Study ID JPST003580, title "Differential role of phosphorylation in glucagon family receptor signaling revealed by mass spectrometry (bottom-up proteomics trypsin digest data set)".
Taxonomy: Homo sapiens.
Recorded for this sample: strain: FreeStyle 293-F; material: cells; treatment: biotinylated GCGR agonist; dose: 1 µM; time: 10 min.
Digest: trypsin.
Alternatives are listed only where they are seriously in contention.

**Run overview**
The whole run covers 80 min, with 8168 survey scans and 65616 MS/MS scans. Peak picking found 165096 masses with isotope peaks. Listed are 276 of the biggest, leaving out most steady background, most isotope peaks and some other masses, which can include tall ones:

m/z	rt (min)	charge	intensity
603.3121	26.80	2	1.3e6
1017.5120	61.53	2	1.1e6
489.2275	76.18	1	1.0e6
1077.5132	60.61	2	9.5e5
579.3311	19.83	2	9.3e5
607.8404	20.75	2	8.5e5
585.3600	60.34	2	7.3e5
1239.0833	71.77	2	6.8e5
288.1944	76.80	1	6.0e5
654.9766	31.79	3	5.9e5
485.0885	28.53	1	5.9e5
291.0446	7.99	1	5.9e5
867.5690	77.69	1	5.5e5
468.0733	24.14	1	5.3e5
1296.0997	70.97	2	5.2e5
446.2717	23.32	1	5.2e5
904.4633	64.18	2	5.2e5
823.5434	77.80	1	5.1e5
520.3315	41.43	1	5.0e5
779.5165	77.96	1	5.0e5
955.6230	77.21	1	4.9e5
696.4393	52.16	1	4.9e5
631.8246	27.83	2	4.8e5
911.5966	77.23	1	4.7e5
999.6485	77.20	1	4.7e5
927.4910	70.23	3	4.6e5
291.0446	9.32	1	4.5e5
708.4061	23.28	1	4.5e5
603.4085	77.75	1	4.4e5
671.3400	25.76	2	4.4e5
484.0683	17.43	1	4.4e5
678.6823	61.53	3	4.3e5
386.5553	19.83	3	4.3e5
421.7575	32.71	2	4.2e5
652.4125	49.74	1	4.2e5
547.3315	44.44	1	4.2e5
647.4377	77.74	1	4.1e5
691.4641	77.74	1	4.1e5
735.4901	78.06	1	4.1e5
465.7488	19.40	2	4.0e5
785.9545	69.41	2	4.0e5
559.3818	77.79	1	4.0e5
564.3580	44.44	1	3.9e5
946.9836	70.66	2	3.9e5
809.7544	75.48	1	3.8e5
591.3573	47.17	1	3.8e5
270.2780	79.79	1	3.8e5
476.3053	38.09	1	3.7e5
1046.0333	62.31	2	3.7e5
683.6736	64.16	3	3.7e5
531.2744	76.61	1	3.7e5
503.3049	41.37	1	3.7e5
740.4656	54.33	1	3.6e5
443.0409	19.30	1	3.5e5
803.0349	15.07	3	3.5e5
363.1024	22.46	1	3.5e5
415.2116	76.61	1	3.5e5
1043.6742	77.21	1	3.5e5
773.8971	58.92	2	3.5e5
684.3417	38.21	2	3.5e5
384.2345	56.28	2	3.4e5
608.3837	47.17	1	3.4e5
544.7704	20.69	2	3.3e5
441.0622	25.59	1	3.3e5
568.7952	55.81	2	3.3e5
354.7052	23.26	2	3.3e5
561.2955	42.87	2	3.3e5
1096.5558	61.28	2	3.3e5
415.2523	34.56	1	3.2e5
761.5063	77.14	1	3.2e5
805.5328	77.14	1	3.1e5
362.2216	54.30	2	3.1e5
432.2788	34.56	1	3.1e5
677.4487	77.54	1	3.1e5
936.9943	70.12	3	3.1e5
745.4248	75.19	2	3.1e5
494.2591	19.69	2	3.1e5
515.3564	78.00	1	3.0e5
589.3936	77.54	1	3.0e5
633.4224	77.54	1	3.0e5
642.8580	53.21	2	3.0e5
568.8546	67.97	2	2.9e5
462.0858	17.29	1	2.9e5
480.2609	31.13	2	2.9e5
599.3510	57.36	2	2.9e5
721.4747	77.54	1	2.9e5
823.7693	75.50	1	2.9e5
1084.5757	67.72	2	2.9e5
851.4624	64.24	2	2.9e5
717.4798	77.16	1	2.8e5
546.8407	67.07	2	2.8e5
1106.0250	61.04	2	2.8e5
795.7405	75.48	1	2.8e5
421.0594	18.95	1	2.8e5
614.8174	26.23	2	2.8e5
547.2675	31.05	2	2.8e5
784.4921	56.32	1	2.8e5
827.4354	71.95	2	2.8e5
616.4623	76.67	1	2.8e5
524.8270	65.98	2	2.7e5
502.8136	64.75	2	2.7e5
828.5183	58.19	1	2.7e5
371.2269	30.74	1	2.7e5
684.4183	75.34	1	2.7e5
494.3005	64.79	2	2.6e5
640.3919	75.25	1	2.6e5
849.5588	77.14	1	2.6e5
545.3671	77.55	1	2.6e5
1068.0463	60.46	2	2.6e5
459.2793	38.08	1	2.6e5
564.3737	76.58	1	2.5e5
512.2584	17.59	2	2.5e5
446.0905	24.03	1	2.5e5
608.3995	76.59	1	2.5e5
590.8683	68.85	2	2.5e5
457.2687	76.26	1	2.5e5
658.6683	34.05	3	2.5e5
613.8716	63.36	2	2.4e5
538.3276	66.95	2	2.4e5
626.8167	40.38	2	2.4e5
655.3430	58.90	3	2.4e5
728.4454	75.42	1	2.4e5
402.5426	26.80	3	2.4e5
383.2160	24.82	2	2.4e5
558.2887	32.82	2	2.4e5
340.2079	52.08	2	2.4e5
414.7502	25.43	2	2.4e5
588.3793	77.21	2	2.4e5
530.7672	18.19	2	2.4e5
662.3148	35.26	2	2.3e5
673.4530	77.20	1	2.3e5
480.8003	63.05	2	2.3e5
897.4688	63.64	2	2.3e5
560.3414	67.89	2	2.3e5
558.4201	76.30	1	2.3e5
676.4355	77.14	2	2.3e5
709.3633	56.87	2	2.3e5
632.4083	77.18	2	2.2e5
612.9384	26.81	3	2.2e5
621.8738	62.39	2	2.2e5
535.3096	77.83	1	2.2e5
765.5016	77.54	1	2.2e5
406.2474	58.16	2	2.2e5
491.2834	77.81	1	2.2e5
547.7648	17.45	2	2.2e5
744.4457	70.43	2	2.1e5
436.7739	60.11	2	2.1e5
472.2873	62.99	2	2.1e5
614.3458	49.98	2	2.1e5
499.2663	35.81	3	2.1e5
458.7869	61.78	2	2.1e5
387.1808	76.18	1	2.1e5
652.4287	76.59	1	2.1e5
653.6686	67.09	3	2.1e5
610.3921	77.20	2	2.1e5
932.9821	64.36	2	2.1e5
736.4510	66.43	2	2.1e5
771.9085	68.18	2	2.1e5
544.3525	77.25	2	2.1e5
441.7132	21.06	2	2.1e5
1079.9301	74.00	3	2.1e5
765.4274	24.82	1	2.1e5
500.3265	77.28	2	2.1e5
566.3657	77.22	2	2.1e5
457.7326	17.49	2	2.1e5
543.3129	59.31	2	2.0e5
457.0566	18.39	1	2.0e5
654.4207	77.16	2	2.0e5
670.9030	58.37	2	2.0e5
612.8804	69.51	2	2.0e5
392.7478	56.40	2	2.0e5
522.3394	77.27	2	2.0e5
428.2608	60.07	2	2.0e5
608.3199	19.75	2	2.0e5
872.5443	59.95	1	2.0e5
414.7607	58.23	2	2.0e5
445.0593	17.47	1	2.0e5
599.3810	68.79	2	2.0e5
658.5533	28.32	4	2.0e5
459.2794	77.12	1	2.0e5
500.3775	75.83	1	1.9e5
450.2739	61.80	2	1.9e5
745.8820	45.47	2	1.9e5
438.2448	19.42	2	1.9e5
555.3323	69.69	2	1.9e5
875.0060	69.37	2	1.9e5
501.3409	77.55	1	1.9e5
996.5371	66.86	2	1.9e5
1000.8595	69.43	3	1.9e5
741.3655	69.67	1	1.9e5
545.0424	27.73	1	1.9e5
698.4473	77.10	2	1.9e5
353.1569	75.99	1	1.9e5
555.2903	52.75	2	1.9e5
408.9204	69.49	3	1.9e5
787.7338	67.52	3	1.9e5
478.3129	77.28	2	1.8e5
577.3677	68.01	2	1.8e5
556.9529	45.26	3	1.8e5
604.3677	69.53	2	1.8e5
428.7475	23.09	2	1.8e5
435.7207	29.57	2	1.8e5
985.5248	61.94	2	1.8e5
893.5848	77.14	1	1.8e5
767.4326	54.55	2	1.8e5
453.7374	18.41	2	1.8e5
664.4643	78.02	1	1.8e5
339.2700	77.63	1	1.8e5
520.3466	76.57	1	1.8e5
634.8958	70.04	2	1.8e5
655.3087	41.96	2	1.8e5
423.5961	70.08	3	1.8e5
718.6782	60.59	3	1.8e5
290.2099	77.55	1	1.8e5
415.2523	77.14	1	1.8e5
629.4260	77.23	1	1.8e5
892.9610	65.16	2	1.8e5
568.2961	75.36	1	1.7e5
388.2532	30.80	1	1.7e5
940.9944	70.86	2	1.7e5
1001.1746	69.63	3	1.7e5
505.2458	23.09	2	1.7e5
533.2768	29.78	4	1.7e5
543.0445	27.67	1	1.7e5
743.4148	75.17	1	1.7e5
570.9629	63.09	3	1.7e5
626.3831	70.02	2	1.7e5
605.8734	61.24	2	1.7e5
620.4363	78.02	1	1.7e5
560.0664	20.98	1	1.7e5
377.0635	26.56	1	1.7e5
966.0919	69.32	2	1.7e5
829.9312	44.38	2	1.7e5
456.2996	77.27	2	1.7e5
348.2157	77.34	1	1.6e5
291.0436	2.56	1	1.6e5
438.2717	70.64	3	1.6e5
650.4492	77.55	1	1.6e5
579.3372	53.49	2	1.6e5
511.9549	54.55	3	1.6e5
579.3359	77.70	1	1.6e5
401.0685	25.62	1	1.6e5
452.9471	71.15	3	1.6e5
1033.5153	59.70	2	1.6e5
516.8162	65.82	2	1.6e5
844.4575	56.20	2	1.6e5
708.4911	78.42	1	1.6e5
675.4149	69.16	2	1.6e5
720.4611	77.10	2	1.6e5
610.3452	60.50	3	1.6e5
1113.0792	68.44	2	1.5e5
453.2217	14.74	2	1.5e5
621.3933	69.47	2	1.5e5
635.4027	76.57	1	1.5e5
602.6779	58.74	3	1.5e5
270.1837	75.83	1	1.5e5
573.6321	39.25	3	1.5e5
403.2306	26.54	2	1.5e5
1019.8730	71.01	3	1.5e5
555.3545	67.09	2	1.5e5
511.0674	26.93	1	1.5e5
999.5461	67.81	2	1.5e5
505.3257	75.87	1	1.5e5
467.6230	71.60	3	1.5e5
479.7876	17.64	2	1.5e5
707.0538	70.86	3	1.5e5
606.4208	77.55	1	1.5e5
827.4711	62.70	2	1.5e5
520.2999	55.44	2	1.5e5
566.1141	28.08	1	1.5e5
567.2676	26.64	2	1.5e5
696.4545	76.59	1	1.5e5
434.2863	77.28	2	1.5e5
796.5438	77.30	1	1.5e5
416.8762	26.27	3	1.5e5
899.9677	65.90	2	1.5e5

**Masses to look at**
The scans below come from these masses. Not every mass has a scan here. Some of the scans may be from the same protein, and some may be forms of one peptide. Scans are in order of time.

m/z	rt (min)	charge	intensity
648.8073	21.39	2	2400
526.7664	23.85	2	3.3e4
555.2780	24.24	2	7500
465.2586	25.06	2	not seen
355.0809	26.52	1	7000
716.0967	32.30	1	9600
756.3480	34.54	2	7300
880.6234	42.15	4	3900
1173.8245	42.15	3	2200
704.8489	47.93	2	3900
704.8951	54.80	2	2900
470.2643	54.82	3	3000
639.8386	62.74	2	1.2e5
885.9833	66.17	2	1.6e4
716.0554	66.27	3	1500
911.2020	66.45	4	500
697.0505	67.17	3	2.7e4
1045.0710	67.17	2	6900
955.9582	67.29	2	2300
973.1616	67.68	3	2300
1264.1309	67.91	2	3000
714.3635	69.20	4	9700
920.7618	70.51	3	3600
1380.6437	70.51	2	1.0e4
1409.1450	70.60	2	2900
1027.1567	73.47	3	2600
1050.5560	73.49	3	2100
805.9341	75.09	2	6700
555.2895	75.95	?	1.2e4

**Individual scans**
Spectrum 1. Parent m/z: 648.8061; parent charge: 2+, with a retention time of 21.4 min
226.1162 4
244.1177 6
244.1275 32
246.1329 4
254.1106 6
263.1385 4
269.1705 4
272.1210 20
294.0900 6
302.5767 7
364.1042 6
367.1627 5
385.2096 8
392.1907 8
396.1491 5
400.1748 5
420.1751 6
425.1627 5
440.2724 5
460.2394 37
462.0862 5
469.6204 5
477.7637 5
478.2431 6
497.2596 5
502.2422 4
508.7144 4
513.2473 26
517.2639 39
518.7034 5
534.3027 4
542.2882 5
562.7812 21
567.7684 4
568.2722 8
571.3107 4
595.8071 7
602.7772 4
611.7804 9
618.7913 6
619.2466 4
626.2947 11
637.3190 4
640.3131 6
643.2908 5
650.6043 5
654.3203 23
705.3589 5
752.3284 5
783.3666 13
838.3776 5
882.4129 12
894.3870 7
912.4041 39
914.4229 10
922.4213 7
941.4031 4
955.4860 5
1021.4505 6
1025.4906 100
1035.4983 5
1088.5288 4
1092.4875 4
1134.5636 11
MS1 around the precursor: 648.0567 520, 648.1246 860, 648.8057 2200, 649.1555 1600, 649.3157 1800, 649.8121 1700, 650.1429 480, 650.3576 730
What it could be:
1) (cam)-DVIEEHGPSEK | very likely
Protein: RNA-binding protein FXR1 (FXR1, P51114)
What each peak is:
  1025.4906 y9
  912.4041 y8
  517.2639 y5
  460.2394 y4
  244.1275 a2
  513.2473 y9(2+)
  654.3203 y6
  562.7812 y10(2+)
  272.1210 b2
  783.3666 y7
  392.1907 y7(2+)
  385.2096 b3
  894.3870 y8-18
  1021.4505 b9
  254.1106 b2-18
  643.2908 b5
  396.1491 internal-EEH

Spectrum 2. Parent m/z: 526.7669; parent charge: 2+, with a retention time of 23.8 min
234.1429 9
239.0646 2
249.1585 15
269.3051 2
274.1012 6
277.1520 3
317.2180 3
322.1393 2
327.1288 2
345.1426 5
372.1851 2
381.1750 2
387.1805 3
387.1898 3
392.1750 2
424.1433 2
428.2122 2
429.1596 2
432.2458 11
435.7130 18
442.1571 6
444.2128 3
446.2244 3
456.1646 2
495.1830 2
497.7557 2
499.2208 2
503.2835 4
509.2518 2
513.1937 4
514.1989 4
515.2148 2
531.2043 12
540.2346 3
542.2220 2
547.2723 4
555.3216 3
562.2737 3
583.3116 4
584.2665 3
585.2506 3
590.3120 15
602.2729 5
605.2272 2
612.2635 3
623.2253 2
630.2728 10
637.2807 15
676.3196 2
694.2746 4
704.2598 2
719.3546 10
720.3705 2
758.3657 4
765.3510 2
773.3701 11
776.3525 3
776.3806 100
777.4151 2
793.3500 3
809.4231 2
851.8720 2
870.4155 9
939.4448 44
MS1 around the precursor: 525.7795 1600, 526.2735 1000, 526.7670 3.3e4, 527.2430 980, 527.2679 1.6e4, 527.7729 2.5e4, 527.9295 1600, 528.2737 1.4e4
What it could be:
1) IYGESADAVK | near certain
Protein: RNA-binding protein FXR1 (FXR1, P51114)
What each peak is:
  776.3806 y8
  939.4448 y9
  590.3120 y6
  249.1585 a2
  432.2458 y4
  719.3546 y7
  274.1012 internal-GES
  345.1426 internal-GESA
  503.2835 y5
  758.3657 y8-18
  317.2180 y3
  277.1520 b2

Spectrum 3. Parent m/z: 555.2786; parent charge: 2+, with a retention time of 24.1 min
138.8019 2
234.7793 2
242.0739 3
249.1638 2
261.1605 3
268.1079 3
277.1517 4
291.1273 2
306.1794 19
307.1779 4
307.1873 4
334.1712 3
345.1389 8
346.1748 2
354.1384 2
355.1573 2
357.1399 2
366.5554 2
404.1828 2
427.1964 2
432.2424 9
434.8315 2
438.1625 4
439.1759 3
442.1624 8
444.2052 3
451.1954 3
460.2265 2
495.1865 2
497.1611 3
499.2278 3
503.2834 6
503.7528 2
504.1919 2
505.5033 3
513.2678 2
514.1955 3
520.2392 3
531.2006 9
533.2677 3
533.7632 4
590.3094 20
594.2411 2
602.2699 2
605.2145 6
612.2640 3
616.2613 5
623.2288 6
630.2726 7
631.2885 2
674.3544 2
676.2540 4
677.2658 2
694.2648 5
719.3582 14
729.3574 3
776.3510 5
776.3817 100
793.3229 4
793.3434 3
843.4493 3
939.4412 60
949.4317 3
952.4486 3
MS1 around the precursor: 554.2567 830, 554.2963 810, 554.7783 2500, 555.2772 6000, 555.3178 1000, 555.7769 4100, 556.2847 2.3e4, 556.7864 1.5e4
Against scan 2, the neutral mass is about 57.02 Da heavier. Recurring here: that scan's y4, y5, y6, y7, y8 and y9. Moved by the same mass: that scan's b2 to 334.1712.
What it could be:
1) (cam)-IYGESADAVK | very likely
Protein: RNA-binding protein FXR1 (FXR1, P51114)
What each peak is:
  776.3817 y8
  939.4412 y9
  590.3094 y6
  306.1794 a2
  719.3582 y7
  432.2424 y4
  345.1389 internal-GESA
  503.2834 y5
  793.3434 b7
  520.2392 b4
  334.1712 b2

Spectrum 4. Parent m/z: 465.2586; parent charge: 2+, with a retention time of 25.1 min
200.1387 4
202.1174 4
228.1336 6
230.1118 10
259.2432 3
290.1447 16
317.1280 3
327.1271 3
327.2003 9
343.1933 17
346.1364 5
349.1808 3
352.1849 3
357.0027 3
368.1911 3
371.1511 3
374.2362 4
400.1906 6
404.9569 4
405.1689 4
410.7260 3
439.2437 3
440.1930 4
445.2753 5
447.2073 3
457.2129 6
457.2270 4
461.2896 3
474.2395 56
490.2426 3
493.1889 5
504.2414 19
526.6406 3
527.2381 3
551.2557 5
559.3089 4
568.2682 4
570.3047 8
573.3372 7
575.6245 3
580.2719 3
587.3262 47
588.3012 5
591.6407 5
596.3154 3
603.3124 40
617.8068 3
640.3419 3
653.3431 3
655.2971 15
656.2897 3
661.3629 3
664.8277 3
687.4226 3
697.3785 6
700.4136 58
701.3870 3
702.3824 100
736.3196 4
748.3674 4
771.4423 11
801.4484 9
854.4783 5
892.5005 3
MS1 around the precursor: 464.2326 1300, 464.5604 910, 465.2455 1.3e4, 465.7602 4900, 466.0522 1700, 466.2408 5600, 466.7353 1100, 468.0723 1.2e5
What it could be:
1) (cam)-AVVVVDDR | likely
Protein: Paraspeckle component 1 (PSPC1, Q8WXF1), if the peptide is right
What each peak is:
  702.3824 y6
  603.3124 y5
  504.2414 y4
  290.1447 y2
  327.2003 b3
  801.4484 y7
  228.1336 b2
  200.1387 a2
  405.1689 y3

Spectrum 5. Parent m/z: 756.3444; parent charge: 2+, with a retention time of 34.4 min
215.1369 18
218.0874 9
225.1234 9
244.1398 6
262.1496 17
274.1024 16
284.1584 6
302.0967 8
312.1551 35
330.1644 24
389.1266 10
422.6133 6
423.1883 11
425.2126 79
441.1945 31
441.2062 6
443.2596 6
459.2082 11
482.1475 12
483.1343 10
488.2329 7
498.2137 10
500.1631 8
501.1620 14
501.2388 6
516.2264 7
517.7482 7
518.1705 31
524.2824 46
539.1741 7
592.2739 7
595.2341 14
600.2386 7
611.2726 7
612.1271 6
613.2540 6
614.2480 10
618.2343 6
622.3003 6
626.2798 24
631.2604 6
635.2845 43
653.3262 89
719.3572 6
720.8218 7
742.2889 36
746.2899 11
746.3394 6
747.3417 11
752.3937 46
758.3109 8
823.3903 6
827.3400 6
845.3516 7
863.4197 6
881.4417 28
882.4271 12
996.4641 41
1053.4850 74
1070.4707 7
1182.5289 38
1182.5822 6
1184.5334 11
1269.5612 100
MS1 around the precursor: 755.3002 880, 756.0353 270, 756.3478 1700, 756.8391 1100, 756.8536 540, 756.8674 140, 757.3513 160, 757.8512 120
What it could be:
1) EISEGDEVEVYSR | near certain
Protein: RNA-binding protein FXR1 (FXR1, P51114)
What each peak is:
  1269.5612 y11
  653.3262 y5
  425.2126 y3
  1053.4850 y9
  752.3937 y6
  524.2824 y4
  635.2845 y11(2+)
  996.4641 y8
  1182.5289 y10
  742.2889 b7-18
  312.1551 b3-18
  441.1945 b4-18
  881.4417 y7
  626.2798 y11-18(2+)
  330.1644 b3
  215.1369 a2
  262.1496 y2
  274.1024 internal-SEG
  459.2082 b4
  747.3417 parent-18(2+)
  225.1234 b2-18
  302.0967 internal-EGD
  516.2264 b5
  488.2329 a5
  863.4197 y7-18
  244.1398 y2-18
  631.2604 b6

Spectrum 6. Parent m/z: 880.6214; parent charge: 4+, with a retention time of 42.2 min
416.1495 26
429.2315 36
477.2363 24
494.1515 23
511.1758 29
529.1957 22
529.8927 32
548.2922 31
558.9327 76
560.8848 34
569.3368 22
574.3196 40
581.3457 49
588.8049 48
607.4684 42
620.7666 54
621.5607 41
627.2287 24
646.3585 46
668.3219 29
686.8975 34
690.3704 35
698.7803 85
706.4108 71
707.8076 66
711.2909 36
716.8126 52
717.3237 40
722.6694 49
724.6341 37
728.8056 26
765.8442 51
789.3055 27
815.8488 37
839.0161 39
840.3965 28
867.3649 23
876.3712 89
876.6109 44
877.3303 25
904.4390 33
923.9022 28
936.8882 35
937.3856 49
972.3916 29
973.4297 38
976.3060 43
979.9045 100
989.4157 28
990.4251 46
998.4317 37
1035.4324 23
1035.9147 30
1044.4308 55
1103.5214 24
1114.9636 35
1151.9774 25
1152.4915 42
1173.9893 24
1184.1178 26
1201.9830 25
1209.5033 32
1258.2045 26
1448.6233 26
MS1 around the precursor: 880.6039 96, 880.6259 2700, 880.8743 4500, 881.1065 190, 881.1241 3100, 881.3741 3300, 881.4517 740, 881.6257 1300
What it could be:
1) DPDSNPYSLLDNTESDQTADTDASESHHSTNR | very likely
Protein: RNA-binding protein FXR1 (FXR1, P51114)
What each peak is:
  979.9045 y18(2+)
  876.3712 parent-17(4+)
  1044.4308 y19(2+)
  620.7666 y11(2+)
  574.3196 internal-PYSLL
  429.2315 internal-SLLD
  1209.5033 y22(2+)
  1035.9147 y19-17(2+)
  511.1758 b5-18
  972.3916 b9-17
  989.4157 b9
  789.3055 b7
  728.8056 y13(2+)
  1151.9774 y21(2+)
  477.2363 y4
  1035.4324 y19-18(2+)
  529.1957 b5

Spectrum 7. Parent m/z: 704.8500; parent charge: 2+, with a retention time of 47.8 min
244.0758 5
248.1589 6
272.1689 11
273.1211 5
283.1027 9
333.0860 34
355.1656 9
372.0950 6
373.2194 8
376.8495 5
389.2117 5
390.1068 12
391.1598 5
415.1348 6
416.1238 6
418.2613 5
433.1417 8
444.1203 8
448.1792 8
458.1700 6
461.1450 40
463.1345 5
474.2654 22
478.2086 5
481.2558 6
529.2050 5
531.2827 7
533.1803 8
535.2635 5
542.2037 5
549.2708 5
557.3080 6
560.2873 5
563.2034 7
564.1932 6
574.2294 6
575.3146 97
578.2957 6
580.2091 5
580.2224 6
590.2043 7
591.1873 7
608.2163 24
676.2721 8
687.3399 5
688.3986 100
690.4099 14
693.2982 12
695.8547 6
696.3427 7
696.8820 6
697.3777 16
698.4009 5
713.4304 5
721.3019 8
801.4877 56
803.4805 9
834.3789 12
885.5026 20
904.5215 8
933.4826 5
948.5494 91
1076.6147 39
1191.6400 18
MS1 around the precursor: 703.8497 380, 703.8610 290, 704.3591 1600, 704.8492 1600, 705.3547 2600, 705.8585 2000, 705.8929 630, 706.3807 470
What it could be:
1) C(cam)GDGAFLLTTTPR | near certain
Protein: Paraspeckle component 1 (PSPC1, Q8WXF1)
What each peak is:
  688.3986 y6
  575.3146 y5
  948.5494 y8
  801.4877 y7
  461.1450 b5
  1076.6147 y10
  333.0860 b3
  608.2163 b6
  474.2654 y4
  1191.6400 y11
  693.2982 a7
  390.1068 b4
  834.3789 b8
  272.1689 y2
  373.2194 y3
  721.3019 b7
  696.3427 parent-17(2+)
  590.2043 b6-18
  580.2224 a6
  557.3080 y5-18
  372.0950 b4-18
  695.8547 parent-18(2+)
  391.1598 internal-DGAF

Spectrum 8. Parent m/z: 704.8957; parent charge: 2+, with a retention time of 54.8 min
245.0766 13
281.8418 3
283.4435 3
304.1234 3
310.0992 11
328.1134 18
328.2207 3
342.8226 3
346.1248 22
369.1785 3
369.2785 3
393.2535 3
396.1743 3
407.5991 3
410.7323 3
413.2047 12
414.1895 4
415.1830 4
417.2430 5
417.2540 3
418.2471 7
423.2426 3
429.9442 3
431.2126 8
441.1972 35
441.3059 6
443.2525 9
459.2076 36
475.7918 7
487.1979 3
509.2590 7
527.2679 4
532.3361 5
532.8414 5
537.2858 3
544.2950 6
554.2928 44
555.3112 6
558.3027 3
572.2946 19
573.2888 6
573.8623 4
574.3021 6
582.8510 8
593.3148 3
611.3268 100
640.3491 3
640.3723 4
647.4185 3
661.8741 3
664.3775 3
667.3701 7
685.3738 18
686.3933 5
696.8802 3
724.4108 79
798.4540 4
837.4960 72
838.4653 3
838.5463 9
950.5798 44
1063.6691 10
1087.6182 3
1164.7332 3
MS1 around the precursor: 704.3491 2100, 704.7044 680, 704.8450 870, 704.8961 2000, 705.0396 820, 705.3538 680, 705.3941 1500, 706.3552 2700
What it could be:
1) EDTLLLIGHLER | near certain
Protein: Nuclear pore complex protein Nup205 (NUP205, Q92621)
What each peak is:
  611.3268 y5
  724.4108 y6
  837.4960 y7
  950.5798 y8
  459.2076 b4
  441.1972 b4-18
  346.1248 b3
  572.2946 b5
  685.3738 b6
  328.1134 b3-18
  245.0766 b2
  1063.6691 y9
  443.2525 internal-DTLL
  582.8510 y10(2+)
  431.2126 a4
  475.7918 y8(2+)
  667.3701 b6-18
  441.3059 internal-TLLL
  544.2950 a5
  532.8414 y9(2+)+i
  417.2430 y3
  532.3361 y9(2+)
  640.3723 y11(2+)
  798.4540 b7
  573.8623 y10-18(2+)
  410.7323 y7-17(2+)
  1087.6182 b10-18
  328.2207 internal-TLL
  593.3148 y5-18
  537.2858 y4-17

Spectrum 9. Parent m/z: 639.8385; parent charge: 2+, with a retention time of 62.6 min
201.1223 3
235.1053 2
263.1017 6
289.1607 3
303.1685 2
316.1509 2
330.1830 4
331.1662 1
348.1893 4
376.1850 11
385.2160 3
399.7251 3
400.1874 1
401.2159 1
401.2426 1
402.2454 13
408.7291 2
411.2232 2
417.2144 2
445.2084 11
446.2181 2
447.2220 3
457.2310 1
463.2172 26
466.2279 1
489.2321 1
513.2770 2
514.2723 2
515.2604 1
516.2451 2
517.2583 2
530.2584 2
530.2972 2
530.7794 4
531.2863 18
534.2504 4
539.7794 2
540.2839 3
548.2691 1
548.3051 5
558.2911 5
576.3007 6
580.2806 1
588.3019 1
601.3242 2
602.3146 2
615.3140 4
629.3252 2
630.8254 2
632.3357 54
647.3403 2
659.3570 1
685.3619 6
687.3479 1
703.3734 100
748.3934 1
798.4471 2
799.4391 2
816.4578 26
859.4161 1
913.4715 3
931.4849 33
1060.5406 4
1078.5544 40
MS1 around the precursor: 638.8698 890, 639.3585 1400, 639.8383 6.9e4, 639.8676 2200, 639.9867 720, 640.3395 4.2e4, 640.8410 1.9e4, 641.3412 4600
What it could be:
1) EVSFLALDEQK | likely
Protein: NBPF family member NBPF4 (NBPF4, Q96M43) (or a close relative), if the peptide is right
What each peak is:
  703.3734 y6
  632.3357 y5
  816.4578 y7
  463.2172 b4
  445.2084 b4-18
  685.3619 y6-18
  576.3007 b5
  558.2911 b5-18
  201.1223 a2
  399.7251 y7-18(2+)
  647.3403 b6
  629.3252 b6-18
  408.7291 y7(2+)
  798.4471 y7-18
  316.1509 b3
  517.2583 y9-17(2+)
  630.8254 parent-18(2+)

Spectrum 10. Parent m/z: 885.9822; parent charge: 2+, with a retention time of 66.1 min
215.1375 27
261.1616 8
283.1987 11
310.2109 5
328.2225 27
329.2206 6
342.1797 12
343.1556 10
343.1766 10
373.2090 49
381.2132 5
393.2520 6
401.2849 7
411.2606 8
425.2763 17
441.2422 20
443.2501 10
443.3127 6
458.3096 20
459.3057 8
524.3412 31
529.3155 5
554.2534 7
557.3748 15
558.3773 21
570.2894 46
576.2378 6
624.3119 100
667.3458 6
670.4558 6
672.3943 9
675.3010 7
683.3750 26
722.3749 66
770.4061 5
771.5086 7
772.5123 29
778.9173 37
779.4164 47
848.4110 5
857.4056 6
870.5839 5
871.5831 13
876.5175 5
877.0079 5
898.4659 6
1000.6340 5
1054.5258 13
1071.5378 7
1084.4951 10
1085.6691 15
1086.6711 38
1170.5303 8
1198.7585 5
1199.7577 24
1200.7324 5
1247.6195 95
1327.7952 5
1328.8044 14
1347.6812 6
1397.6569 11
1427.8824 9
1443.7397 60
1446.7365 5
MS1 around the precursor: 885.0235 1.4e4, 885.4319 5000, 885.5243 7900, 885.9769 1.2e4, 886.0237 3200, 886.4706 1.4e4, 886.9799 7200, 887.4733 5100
What it could be:
1) TLLPVPSFEDVSIPEK | very likely
Protein: Large ribosomal subunit protein uL16m (MRPL16, Q9NX20)
What each peak is:
  624.3119 y11(2+)
  1247.6195 y11
  722.3749 y13(2+)
  1443.7397 y13
  373.2090 y3
  779.4164 y14(2+)+i
  778.9173 y14(2+)
  524.3412 b5
  215.1375 b2
  328.2225 b3
  425.2763 b4
  672.3943 y6
  675.3010 internal-PSFEDV
  310.2109 b3-18
  381.2132 internal-PVPS

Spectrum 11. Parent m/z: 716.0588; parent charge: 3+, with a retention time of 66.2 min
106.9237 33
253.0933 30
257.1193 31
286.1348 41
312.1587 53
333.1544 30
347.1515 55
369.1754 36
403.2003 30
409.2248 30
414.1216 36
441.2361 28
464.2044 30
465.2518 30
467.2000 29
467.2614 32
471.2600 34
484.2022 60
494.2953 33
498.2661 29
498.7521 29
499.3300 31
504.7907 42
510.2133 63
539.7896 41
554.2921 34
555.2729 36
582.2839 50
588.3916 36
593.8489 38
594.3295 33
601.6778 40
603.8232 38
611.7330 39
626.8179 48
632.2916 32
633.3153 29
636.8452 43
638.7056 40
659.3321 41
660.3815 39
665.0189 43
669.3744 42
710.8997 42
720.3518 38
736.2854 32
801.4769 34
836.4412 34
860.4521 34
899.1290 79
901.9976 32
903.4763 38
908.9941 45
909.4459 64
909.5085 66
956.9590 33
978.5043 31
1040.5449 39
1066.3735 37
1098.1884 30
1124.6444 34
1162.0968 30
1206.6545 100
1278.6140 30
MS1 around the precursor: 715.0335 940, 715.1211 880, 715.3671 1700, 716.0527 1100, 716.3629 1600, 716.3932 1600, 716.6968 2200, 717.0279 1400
What it could be:
1) ESIGNVQVLLEYH(cam)IAYLK | long shot
Protein: RNA-binding protein FXR1 (FXR1, P51114), if the peptide is right
What each peak is:
  1206.6545 y9
  484.2022 b5-17
  312.1587 b3-18
  582.2839 b6-18
  908.9941 y15(2+)
  660.3815 y10(2+)
  603.8232 y9(2+)
  369.1754 b4-18
  801.4769 y6
  494.2953 y4

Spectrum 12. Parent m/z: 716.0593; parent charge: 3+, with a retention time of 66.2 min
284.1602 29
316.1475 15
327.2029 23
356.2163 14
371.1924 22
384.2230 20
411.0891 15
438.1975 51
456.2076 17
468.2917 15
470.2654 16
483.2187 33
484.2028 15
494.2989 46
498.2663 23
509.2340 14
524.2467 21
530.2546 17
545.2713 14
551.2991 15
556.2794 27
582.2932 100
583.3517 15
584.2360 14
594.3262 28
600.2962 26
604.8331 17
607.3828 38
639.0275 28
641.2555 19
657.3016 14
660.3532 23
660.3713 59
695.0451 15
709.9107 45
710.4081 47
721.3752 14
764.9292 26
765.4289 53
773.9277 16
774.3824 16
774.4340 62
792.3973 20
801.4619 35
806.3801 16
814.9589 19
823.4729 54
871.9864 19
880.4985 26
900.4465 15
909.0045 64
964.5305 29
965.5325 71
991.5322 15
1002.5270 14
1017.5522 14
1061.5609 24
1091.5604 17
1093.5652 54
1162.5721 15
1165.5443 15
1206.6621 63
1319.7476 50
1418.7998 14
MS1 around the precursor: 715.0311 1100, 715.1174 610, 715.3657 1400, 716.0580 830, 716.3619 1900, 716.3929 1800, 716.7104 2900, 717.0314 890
What it could be:
1) ESIGNVQVLLEYH(cam)IAYLK | very likely
Protein: RNA-binding protein FXR1 (FXR1, P51114)
What each peak is:
  582.2932 b6-18
  965.5325 y16(2+)
  909.0045 y15(2+)
  1206.6621 y9
  660.3713 y10(2+)
  823.4729 y13(2+)
  1093.5652 y8
  765.4289 y12-17(2+)
  1319.7476 y10
  710.4081 y11(2+)+i
  494.2989 y4
  709.9107 y11(2+)
  607.3828 y5
  801.4619 y6
  483.2187 b5-18
  964.5305 y7
  880.4985 y14(2+)
  600.2962 b6
  764.9292 y12-18(2+)
  327.2029 internal-VQV
  384.2230 internal-IGNV
  814.9589 y13-17(2+)
  871.9864 y14-17(2+)
  773.9277 y12(2+)
  991.5322 b17-18(2+)
  484.2028 b5-17
  1418.7998 y11
  356.2163 internal-LLE

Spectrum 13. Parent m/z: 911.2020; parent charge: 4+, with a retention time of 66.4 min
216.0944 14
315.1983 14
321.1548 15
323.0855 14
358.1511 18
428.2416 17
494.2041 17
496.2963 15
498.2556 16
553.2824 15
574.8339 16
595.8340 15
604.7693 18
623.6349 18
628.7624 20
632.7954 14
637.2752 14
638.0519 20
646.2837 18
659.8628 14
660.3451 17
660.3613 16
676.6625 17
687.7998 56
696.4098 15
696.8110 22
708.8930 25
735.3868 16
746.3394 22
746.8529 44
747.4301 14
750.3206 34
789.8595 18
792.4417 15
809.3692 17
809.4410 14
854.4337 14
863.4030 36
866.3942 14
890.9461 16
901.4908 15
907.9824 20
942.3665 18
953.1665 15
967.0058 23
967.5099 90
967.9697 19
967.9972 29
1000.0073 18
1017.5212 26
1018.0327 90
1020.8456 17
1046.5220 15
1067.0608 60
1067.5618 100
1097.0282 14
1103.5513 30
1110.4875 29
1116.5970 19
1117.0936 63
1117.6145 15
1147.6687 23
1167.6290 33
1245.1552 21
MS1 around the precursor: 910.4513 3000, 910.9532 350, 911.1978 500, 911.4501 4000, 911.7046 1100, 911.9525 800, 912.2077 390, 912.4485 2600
What it could be:
1) (cam)-YWSQQIEESTTVVTTQSAEVGAAETTLTELRR | long shot
Protein: Keratin, type I cytoskeletal 18 (KRT18, P05783) (or a close relative), if the peptide is right
What each peak is:
  1067.5618 y20(2+)+i
  1067.0608 y20(2+)
  863.4030 b6
  750.3206 b5
  1017.5212 y19(2+)
  708.8930 y13(2+)
  967.0058 y18(2+)
  1116.5970 y21(2+)
  494.2041 b3

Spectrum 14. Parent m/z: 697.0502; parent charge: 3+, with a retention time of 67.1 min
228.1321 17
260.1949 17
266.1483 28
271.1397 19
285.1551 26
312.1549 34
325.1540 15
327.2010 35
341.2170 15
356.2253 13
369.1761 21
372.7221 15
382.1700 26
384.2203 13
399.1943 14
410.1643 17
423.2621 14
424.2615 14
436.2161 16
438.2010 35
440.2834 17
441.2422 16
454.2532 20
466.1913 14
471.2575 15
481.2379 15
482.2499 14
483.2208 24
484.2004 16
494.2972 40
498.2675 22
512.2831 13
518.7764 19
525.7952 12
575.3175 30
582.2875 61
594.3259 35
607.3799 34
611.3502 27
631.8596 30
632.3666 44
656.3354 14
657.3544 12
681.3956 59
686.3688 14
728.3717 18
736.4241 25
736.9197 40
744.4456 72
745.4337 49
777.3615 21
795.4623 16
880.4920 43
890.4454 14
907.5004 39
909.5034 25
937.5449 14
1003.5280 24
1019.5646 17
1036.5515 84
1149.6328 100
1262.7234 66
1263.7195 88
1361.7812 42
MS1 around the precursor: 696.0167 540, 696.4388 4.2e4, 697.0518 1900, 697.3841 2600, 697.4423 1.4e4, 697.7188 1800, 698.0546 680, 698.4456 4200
Against scan 12, the neutral mass is about 57.03 Da lighter. Shared peaks include scan 12's y4 and y5. Moved by the same mass: that scan's y6 to 744.4456, y7 to 907.5004, y8 to 1036.5515, y9 to 1149.6328, y10 to 1262.7234.
What it could be:
1) ESIGNVQVLLEYHIAYLK | near certain
Protein: RNA-binding protein FXR1 (FXR1, P51114)
What each peak is:
  1149.6328 y9
  1263.7195 y10+i
  1036.5515 y8
  744.4456 y6
  1262.7234 y10
  582.2875 b6-18
  681.3956 y11(2+)
  745.4337 y12(2+)
  632.3666 y10(2+)+i
  880.4920 y15(2+)
  1361.7812 y11
  736.9197 y12-17(2+)
  494.2972 y4
  907.5004 y7
  327.2010 internal-VQV
  312.1549 b3-18
  607.3799 y5
  575.3175 y9(2+)
  631.8596 y10(2+)
  285.1551 internal-IGN
  736.4241 y12-18(2+)
  483.2208 b5-18
  369.1761 b4-18
  454.2532 y7(2+)
  271.1397 internal-GNV
  518.7764 y8(2+)
  728.3717 b7
  260.1949 y2
  440.2834 internal-VQVL
  228.1321 internal-VQ
  441.2422 internal-NVQV
  484.2004 b5-17
  341.2170 internal-QVL
  372.7221 y6(2+)
  423.2621 y3

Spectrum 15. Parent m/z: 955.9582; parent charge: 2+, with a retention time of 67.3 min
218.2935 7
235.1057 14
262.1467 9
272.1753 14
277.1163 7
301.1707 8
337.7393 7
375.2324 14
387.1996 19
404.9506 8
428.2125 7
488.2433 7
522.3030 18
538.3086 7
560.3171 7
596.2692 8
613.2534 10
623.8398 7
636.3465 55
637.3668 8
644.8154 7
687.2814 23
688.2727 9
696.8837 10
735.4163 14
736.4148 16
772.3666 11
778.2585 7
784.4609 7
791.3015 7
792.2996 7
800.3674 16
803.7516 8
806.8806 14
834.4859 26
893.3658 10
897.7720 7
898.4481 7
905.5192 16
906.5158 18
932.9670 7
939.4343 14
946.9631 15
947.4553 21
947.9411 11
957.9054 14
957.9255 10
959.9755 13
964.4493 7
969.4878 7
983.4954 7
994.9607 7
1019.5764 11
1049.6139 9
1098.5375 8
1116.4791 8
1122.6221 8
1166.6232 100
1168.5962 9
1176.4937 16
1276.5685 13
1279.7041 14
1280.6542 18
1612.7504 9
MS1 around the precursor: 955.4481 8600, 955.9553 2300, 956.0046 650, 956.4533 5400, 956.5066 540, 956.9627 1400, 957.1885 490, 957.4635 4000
What it could be:
1) WLSDEC(cam)TNAVVNFLSR | near certain
Protein: Enoyl-CoA delta isomerase 2 (ECI2, O75521)
What each peak is:
  636.3465 y5
  834.4859 y7
  947.4553 parent-17(2+)
  387.1996 b3
  1280.6542 y11
  906.5158 y8+i
  522.3030 y4
  905.5192 y8
  1176.4937 b10
  946.9631 parent-18(2+)
  735.4163 y6
  272.1753 a2
  375.2324 y3
  1019.5764 y9
  613.2534 b5-18
  262.1467 y2
  792.2996 b6+i
  791.3015 b6

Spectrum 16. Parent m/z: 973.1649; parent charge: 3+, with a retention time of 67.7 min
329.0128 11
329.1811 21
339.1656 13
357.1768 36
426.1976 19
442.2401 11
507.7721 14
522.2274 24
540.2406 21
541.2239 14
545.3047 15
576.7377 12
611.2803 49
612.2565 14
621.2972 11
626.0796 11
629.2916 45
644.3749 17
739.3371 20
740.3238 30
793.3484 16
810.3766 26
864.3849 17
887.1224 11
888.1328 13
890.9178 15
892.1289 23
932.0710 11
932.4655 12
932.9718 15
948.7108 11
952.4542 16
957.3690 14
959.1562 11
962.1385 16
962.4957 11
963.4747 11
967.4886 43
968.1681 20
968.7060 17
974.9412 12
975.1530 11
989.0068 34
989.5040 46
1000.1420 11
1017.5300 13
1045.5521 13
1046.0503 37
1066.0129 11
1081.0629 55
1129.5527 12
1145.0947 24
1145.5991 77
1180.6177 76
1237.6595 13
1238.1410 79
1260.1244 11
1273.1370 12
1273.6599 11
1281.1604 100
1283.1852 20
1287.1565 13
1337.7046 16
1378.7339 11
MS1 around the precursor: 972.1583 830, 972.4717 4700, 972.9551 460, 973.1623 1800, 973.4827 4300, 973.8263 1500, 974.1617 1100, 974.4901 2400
What it could be:
1) ENISNAQALLEYH(cam)LSYLQEVEQLR | toss-up
2) ENISNAQALLE(cam)YHLSYLQEVEQLR | long shot
3) ENISNAQALLEYHLSYLQE(cam)VEQLR | long shot
Localization is not certain.
Protein: RNA-binding protein FXR2 (FXR2, P51116), if the peptide is right
What each peak is for the first candidate:
  1281.1604 y21(2+)
  1180.6177 y19(2+)
  1081.0629 y17(2+)
  611.2803 b6-18
  989.5040 y15(2+)+i
  629.2916 b6
  967.4886 parent-17(3+)
  357.1768 b3
  989.0068 y15(2+)
  740.3238 b7-17
  810.3766 b8-18
  1145.0947 y18(2+)
  892.1289 y22(3+)
  329.1811 a3
  540.2406 b5-18
  739.3371 b7-18
  426.1976 b4-18
  644.3749 y5
  952.4542 b16(2+)
  1337.7046 y22(2+)
  545.3047 y4
  932.9718 y14(2+)+i
  612.2565 b6-17
  541.2239 b5-17
  1237.6595 y20(2+)
  339.1656 b3-18
  1045.5521 y16(2+)
  932.4655 y14(2+)
  442.2401 y7-18(2+)

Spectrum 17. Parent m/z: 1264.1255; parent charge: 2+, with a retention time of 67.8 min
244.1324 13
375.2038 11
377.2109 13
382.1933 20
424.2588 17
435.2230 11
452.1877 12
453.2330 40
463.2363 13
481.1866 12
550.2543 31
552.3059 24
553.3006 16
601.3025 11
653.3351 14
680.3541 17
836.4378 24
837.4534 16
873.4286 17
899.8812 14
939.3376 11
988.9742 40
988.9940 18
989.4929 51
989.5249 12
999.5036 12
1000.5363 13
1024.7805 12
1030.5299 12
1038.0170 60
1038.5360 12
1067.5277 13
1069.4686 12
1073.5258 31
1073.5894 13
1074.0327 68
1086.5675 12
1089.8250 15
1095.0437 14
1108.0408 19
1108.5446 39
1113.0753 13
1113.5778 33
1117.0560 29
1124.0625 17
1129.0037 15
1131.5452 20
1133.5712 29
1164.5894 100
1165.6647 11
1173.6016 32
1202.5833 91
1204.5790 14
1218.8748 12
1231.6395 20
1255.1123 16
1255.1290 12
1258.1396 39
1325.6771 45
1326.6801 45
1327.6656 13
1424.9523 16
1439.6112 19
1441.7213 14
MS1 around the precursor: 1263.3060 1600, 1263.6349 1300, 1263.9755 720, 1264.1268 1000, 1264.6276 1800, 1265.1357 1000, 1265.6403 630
What it could be:
1) VYTADPYHALAPAASYGVGAVASLY | near certain
Protein: Isoform 6 of RNA binding protein fox-1 homolog 2 (RBFOX2, O43251-6) (or a close relative)
What each peak is:
  1164.5894 b24-18(2+)
  1202.5833 b11
  1074.0327 b22(2+)+i
  1038.0170 b21(2+)
  989.4929 y20(2+)
  1326.6801 y14+i
  1325.6771 y14
  453.2330 y4
  1108.5446 b23-18(2+)+i
  1173.6016 b24(2+)
  1073.5258 b22(2+)
  550.2543 b5
  1117.0560 b23(2+)
  836.4378 y9
  552.3059 y5
  1131.5452 b10
  382.1933 y3
  1108.0408 b23-18(2+)
  680.3541 y7
  1124.0625 y23-18(2+)
  653.3351 internal-PYHALA
  1441.7213 b14
  999.5036 y10
  1255.1290 parent-18(2+)
  1086.5675 y11
  435.2230 b4

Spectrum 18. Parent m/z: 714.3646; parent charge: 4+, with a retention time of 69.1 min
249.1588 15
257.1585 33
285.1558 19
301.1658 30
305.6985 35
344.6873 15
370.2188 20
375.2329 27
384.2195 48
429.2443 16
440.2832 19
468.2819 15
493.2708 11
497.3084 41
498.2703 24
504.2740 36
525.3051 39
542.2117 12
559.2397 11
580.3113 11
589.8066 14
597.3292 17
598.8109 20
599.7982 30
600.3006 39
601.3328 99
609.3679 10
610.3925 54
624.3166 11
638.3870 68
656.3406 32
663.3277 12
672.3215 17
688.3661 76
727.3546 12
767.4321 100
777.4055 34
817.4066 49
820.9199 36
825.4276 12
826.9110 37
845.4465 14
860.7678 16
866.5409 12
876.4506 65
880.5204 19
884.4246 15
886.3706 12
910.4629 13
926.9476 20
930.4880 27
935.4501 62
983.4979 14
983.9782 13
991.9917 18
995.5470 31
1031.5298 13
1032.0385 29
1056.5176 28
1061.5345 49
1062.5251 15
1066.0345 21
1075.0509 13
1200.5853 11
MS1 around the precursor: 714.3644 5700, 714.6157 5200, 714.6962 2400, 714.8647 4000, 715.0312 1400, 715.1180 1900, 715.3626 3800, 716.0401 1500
What it could be:
1) VPGVTAIELDEDTGTFRIYGESADAVK with an M+1 precursor | toss-up
Protein: RNA-binding protein FXR1 (FXR1, P51114), if the peptide is right
What each peak is:
  767.4321 b8
  638.3870 b7
  610.3925 a7
  497.3084 a6
  525.3051 b6
  995.5470 b10
  880.5204 b9
  1200.5853 y22(2+)

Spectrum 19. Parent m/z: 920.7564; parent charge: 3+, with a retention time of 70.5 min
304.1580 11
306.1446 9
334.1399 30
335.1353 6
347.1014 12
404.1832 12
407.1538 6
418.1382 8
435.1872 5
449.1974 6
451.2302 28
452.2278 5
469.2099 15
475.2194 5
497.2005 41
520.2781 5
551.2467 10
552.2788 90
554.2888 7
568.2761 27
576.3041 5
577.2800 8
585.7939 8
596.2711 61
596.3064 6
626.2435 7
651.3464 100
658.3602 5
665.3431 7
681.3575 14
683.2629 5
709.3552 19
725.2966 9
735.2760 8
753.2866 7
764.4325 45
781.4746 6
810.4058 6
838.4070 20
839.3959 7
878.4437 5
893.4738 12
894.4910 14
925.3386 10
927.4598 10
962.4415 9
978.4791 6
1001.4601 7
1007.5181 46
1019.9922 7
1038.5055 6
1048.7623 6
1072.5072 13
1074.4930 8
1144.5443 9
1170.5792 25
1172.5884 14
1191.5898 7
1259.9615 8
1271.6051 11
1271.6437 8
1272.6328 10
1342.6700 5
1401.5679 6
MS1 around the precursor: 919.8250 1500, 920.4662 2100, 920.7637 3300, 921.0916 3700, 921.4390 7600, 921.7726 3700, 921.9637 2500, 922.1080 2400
What it could be:
1) GEFYVIEYAAC(cam)DATYNEIVTFER | near certain
Protein: RNA-binding protein FXR1 (FXR1, P51114)
What each peak is:
  651.3464 y5
  552.2788 y4
  596.2711 b5
  1007.5181 y8
  764.4325 y6
  497.2005 b4
  334.1399 b3
  451.2302 y3
  568.2761 a5
  1170.5792 y9
  838.4070 b7
  709.3552 b6
  469.2099 a4
  681.3575 a6
  1072.5072 b9
  347.1014 internal-AC(cam)D
  893.4738 y7
  304.1580 y2
  306.1446 a3
  418.1382 internal-AAC(cam)D
  577.2800 y9-17(2+)
  1074.4930 y18-17(2+)
  585.7939 y9(2+)
  1001.4601 b8
  810.4058 a7
  407.1538 internal-YNE
  1342.6700 y11
  435.1872 internal-EYAA

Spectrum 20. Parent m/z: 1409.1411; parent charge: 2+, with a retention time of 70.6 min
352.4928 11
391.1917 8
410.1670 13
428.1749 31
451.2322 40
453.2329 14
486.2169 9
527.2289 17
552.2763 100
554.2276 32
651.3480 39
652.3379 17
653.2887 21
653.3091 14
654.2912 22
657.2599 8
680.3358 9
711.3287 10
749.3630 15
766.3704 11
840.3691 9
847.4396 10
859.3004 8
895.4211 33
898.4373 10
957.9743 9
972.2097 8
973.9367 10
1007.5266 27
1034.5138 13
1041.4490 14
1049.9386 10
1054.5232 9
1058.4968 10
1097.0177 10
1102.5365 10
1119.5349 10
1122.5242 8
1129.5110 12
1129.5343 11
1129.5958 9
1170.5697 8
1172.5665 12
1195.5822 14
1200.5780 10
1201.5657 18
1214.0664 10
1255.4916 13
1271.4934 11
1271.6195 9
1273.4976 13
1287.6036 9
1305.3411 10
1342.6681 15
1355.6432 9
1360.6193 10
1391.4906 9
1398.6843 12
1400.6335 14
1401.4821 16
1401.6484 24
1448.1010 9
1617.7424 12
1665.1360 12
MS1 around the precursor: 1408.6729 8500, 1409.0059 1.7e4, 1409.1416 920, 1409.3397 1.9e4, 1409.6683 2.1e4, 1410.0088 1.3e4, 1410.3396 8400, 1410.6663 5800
Against scan 19, the neutral mass is about 57.02 Da heavier. The peaks in common include that scan's y3, y4, y5, y8, y9 and y11. Moved by the same mass: that scan's b4 to 554.2276, b5 to 653.2887, b6 to 766.3704, b7 to 895.4211, b8 to 1058.4968.
What it could be:
1) (cam)-GEFYVIEYAAC(cam)DATYNEIVTFER | likely
Protein: RNA-binding protein FXR1 (FXR1, P51114), if the peptide is right
What each peak is:
  552.2763 y4
  451.2322 y3
  651.3480 y5
  895.4211 b7
  554.2276 b4
  1007.5266 y8
  653.2887 b5
  1342.6681 y11
  1400.6335 parent-17(2+)
  1172.5665 a10
  1617.7424 y13
  1129.5110 b9
  766.3704 b6
  1200.5780 b10
  1214.0664 y20(2+)
  1058.4968 b8
  1271.6195 y10
  1287.6036 y21(2+)
  1170.5697 y9

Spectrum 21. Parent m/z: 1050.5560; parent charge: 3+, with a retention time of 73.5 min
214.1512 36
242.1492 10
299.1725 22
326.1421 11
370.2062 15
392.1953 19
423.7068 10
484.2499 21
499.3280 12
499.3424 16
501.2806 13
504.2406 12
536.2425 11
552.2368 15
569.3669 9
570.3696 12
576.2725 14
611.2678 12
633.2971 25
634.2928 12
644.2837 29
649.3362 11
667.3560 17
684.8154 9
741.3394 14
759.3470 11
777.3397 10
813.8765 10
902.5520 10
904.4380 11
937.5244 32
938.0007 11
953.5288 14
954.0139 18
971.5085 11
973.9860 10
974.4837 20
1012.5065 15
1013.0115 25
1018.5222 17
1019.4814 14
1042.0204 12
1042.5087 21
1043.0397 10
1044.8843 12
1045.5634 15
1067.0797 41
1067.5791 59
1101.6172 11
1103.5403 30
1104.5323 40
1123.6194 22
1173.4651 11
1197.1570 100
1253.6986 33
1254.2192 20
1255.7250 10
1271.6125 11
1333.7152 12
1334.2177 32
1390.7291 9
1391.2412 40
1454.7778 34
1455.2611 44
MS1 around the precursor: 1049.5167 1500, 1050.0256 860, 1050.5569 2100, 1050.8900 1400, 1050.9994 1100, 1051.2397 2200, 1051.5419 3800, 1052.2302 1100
What it could be:
1) (cam)-ALGANC(cam)IFLNITNSELFILSTTEAPVKR | long shot
Protein: RNA-binding protein FXR2 (FXR2, P51116), if the peptide is right
What each peak is:
  1197.1570 y21(2+)
  1067.5791 y19(2+)+i
  1067.0797 y19(2+)
  214.1512 a2
  1454.7778 y26(2+)
  1253.6986 y22(2+)
  1334.2177 y23(2+)+i
  644.2837 b6
  299.1725 b3
  1123.6194 y20(2+)
  484.2499 b5
  370.2062 b4
  953.5288 y17(2+)
  570.3696 y5
  1044.8843 parent-17(3+)
  499.3280 y4
  1333.7152 y23(2+)
  971.5085 y9-17
  1101.6172 y10
  904.4380 b8
  242.1492 b2
  1390.7291 y24(2+)

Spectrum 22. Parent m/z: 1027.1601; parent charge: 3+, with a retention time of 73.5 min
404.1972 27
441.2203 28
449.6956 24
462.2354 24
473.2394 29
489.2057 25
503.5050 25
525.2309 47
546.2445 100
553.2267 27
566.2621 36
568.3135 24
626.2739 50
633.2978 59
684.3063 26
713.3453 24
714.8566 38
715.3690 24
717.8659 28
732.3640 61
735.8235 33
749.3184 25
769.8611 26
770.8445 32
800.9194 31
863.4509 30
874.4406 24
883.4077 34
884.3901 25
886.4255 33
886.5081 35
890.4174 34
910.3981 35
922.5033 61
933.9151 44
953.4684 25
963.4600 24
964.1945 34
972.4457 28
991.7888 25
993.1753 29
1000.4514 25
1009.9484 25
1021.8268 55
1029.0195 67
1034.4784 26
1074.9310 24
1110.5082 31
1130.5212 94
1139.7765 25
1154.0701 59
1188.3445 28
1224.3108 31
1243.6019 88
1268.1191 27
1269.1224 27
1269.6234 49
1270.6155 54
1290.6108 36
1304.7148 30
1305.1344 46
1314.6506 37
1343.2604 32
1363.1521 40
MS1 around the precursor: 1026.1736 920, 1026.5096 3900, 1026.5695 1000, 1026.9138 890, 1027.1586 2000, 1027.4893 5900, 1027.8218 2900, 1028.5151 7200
What it could be:
1) GPSTEATEFTEGNFAILALGGGYLHWGHF | toss-up
Protein: Large ribosomal subunit protein uL16m (MRPL16, Q9NX20), if the peptide is right
What each peak is:
  546.2445 y4
  1130.5212 y10
  1243.6019 y11
  1154.0701 y21(2+)
  626.2739 b7-18
  1269.6234 y23(2+)+i
  525.2309 b6-18
  1314.6506 y12
  1269.1224 y23(2+)

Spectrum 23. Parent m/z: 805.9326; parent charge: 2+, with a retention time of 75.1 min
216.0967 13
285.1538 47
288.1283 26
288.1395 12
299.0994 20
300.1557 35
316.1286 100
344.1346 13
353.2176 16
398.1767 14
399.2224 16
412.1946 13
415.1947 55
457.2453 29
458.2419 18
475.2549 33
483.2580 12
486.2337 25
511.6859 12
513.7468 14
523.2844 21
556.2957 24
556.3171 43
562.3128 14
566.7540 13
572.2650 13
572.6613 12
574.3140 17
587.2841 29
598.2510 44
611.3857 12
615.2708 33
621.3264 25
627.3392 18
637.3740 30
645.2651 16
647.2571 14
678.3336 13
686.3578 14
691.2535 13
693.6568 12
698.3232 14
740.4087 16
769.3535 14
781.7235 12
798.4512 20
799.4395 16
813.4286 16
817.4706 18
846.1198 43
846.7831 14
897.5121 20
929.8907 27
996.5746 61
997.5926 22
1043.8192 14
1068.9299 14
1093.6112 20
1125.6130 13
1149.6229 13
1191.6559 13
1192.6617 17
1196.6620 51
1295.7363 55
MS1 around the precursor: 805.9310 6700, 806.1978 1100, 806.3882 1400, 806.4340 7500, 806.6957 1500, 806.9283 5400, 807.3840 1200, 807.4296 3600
What it could be:
1) WEVAEVVLEVFYK | near certain
Protein: Nuclear pore complex protein Nup205 (NUP205, Q92621)
What each peak is:
  316.1286 b2
  996.5746 y8
  415.1947 b3
  1295.7363 y11
  1196.6620 y10
  556.3171 y4
  300.1557 internal-EVA
  615.2708 b5
  457.2453 y3
  587.2841 a5
  486.2337 b4
  897.5121 y7
  798.4512 y6
  458.2419 a4
  399.2224 internal-VAEV
  813.4286 b7
  1125.6130 y9
  288.1395 a2

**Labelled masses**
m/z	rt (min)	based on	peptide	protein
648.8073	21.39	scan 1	(cam)-DVIEEHGPSEK	FXR1
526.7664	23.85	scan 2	IYGESADAVK	FXR1
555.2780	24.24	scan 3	(cam)-IYGESADAVK	FXR1
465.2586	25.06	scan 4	(cam)-AVVVVDDR (uncertain)	PSPC1, if the peptide is right
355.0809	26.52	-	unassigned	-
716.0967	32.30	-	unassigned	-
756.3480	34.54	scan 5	EISEGDEVEVYSR	FXR1
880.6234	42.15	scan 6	DPDSNPYSLLDNTESDQTADTDASESHHSTNR	FXR1
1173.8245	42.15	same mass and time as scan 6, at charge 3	DPDSNPYSLLDNTESDQTADTDASESHHSTNR	FXR1
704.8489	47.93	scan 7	C(cam)GDGAFLLTTTPR	PSPC1
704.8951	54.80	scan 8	EDTLLLIGHLER	NUP205
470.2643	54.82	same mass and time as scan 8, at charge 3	EDTLLLIGHLER	NUP205
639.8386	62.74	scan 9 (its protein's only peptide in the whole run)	EVSFLALDEQK (uncertain)	NBPF4 (or a close relative), if the peptide is right (rests on one peptide)
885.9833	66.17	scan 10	TLLPVPSFEDVSIPEK	MRPL16
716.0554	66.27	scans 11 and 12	ESIGNVQVLLEYH(cam)IAYLK	FXR1
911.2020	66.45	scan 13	(cam)-YWSQQIEESTTVVTTQSAEVGAAETTLTELRR (only a guess)	KRT18 (or a close relative), if the peptide is right
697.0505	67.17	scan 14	ESIGNVQVLLEYHIAYLK	FXR1
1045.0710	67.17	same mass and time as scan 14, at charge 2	ESIGNVQVLLEYHIAYLK	FXR1
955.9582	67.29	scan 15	WLSDEC(cam)TNAVVNFLSR	ECI2
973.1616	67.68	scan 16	ENISNAQALLEYH(cam)LSYLQEVEQLR (uncertain)	FXR2, if the peptide is right
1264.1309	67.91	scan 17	VYTADPYHALAPAASYGVGAVASLY	RBFOX2 (or a close relative)
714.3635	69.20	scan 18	VPGVTAIELDEDTGTFRIYGESADAVK with an M+1 precursor (uncertain)	FXR1, if the peptide is right
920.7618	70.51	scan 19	GEFYVIEYAAC(cam)DATYNEIVTFER	FXR1
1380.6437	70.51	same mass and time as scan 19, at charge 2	GEFYVIEYAAC(cam)DATYNEIVTFER	FXR1
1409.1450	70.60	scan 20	(cam)-GEFYVIEYAAC(cam)DATYNEIVTFER (uncertain)	FXR1, if the peptide is right
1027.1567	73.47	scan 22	GPSTEATEFTEGNFAILALGGGYLHWGHF (uncertain)	MRPL16, if the peptide is right
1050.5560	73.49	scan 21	(cam)-ALGANC(cam)IFLNITNSELFILSTTEAPVKR (only a guess)	FXR2, if the peptide is right
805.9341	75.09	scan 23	WEVAEVVLEVFYK	NUP205
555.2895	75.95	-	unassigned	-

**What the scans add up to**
- Scans 1, 2, 3, 5, 6, 12, 14 and 19: 6 peptides of RNA-binding protein FXR1 (FXR1, P51114). These scans cover residues 58-70, 89-111, 264-273, 342-359, 471-502 and 568-578 of its 621 residues. Scans 11, 18 and 20 may belong here too.
- Scans 8 and 23: 2 peptides of Nuclear pore complex protein Nup205 (NUP205, Q92621). These scans cover residues 244-255 and 759-771 of its 2012 residues.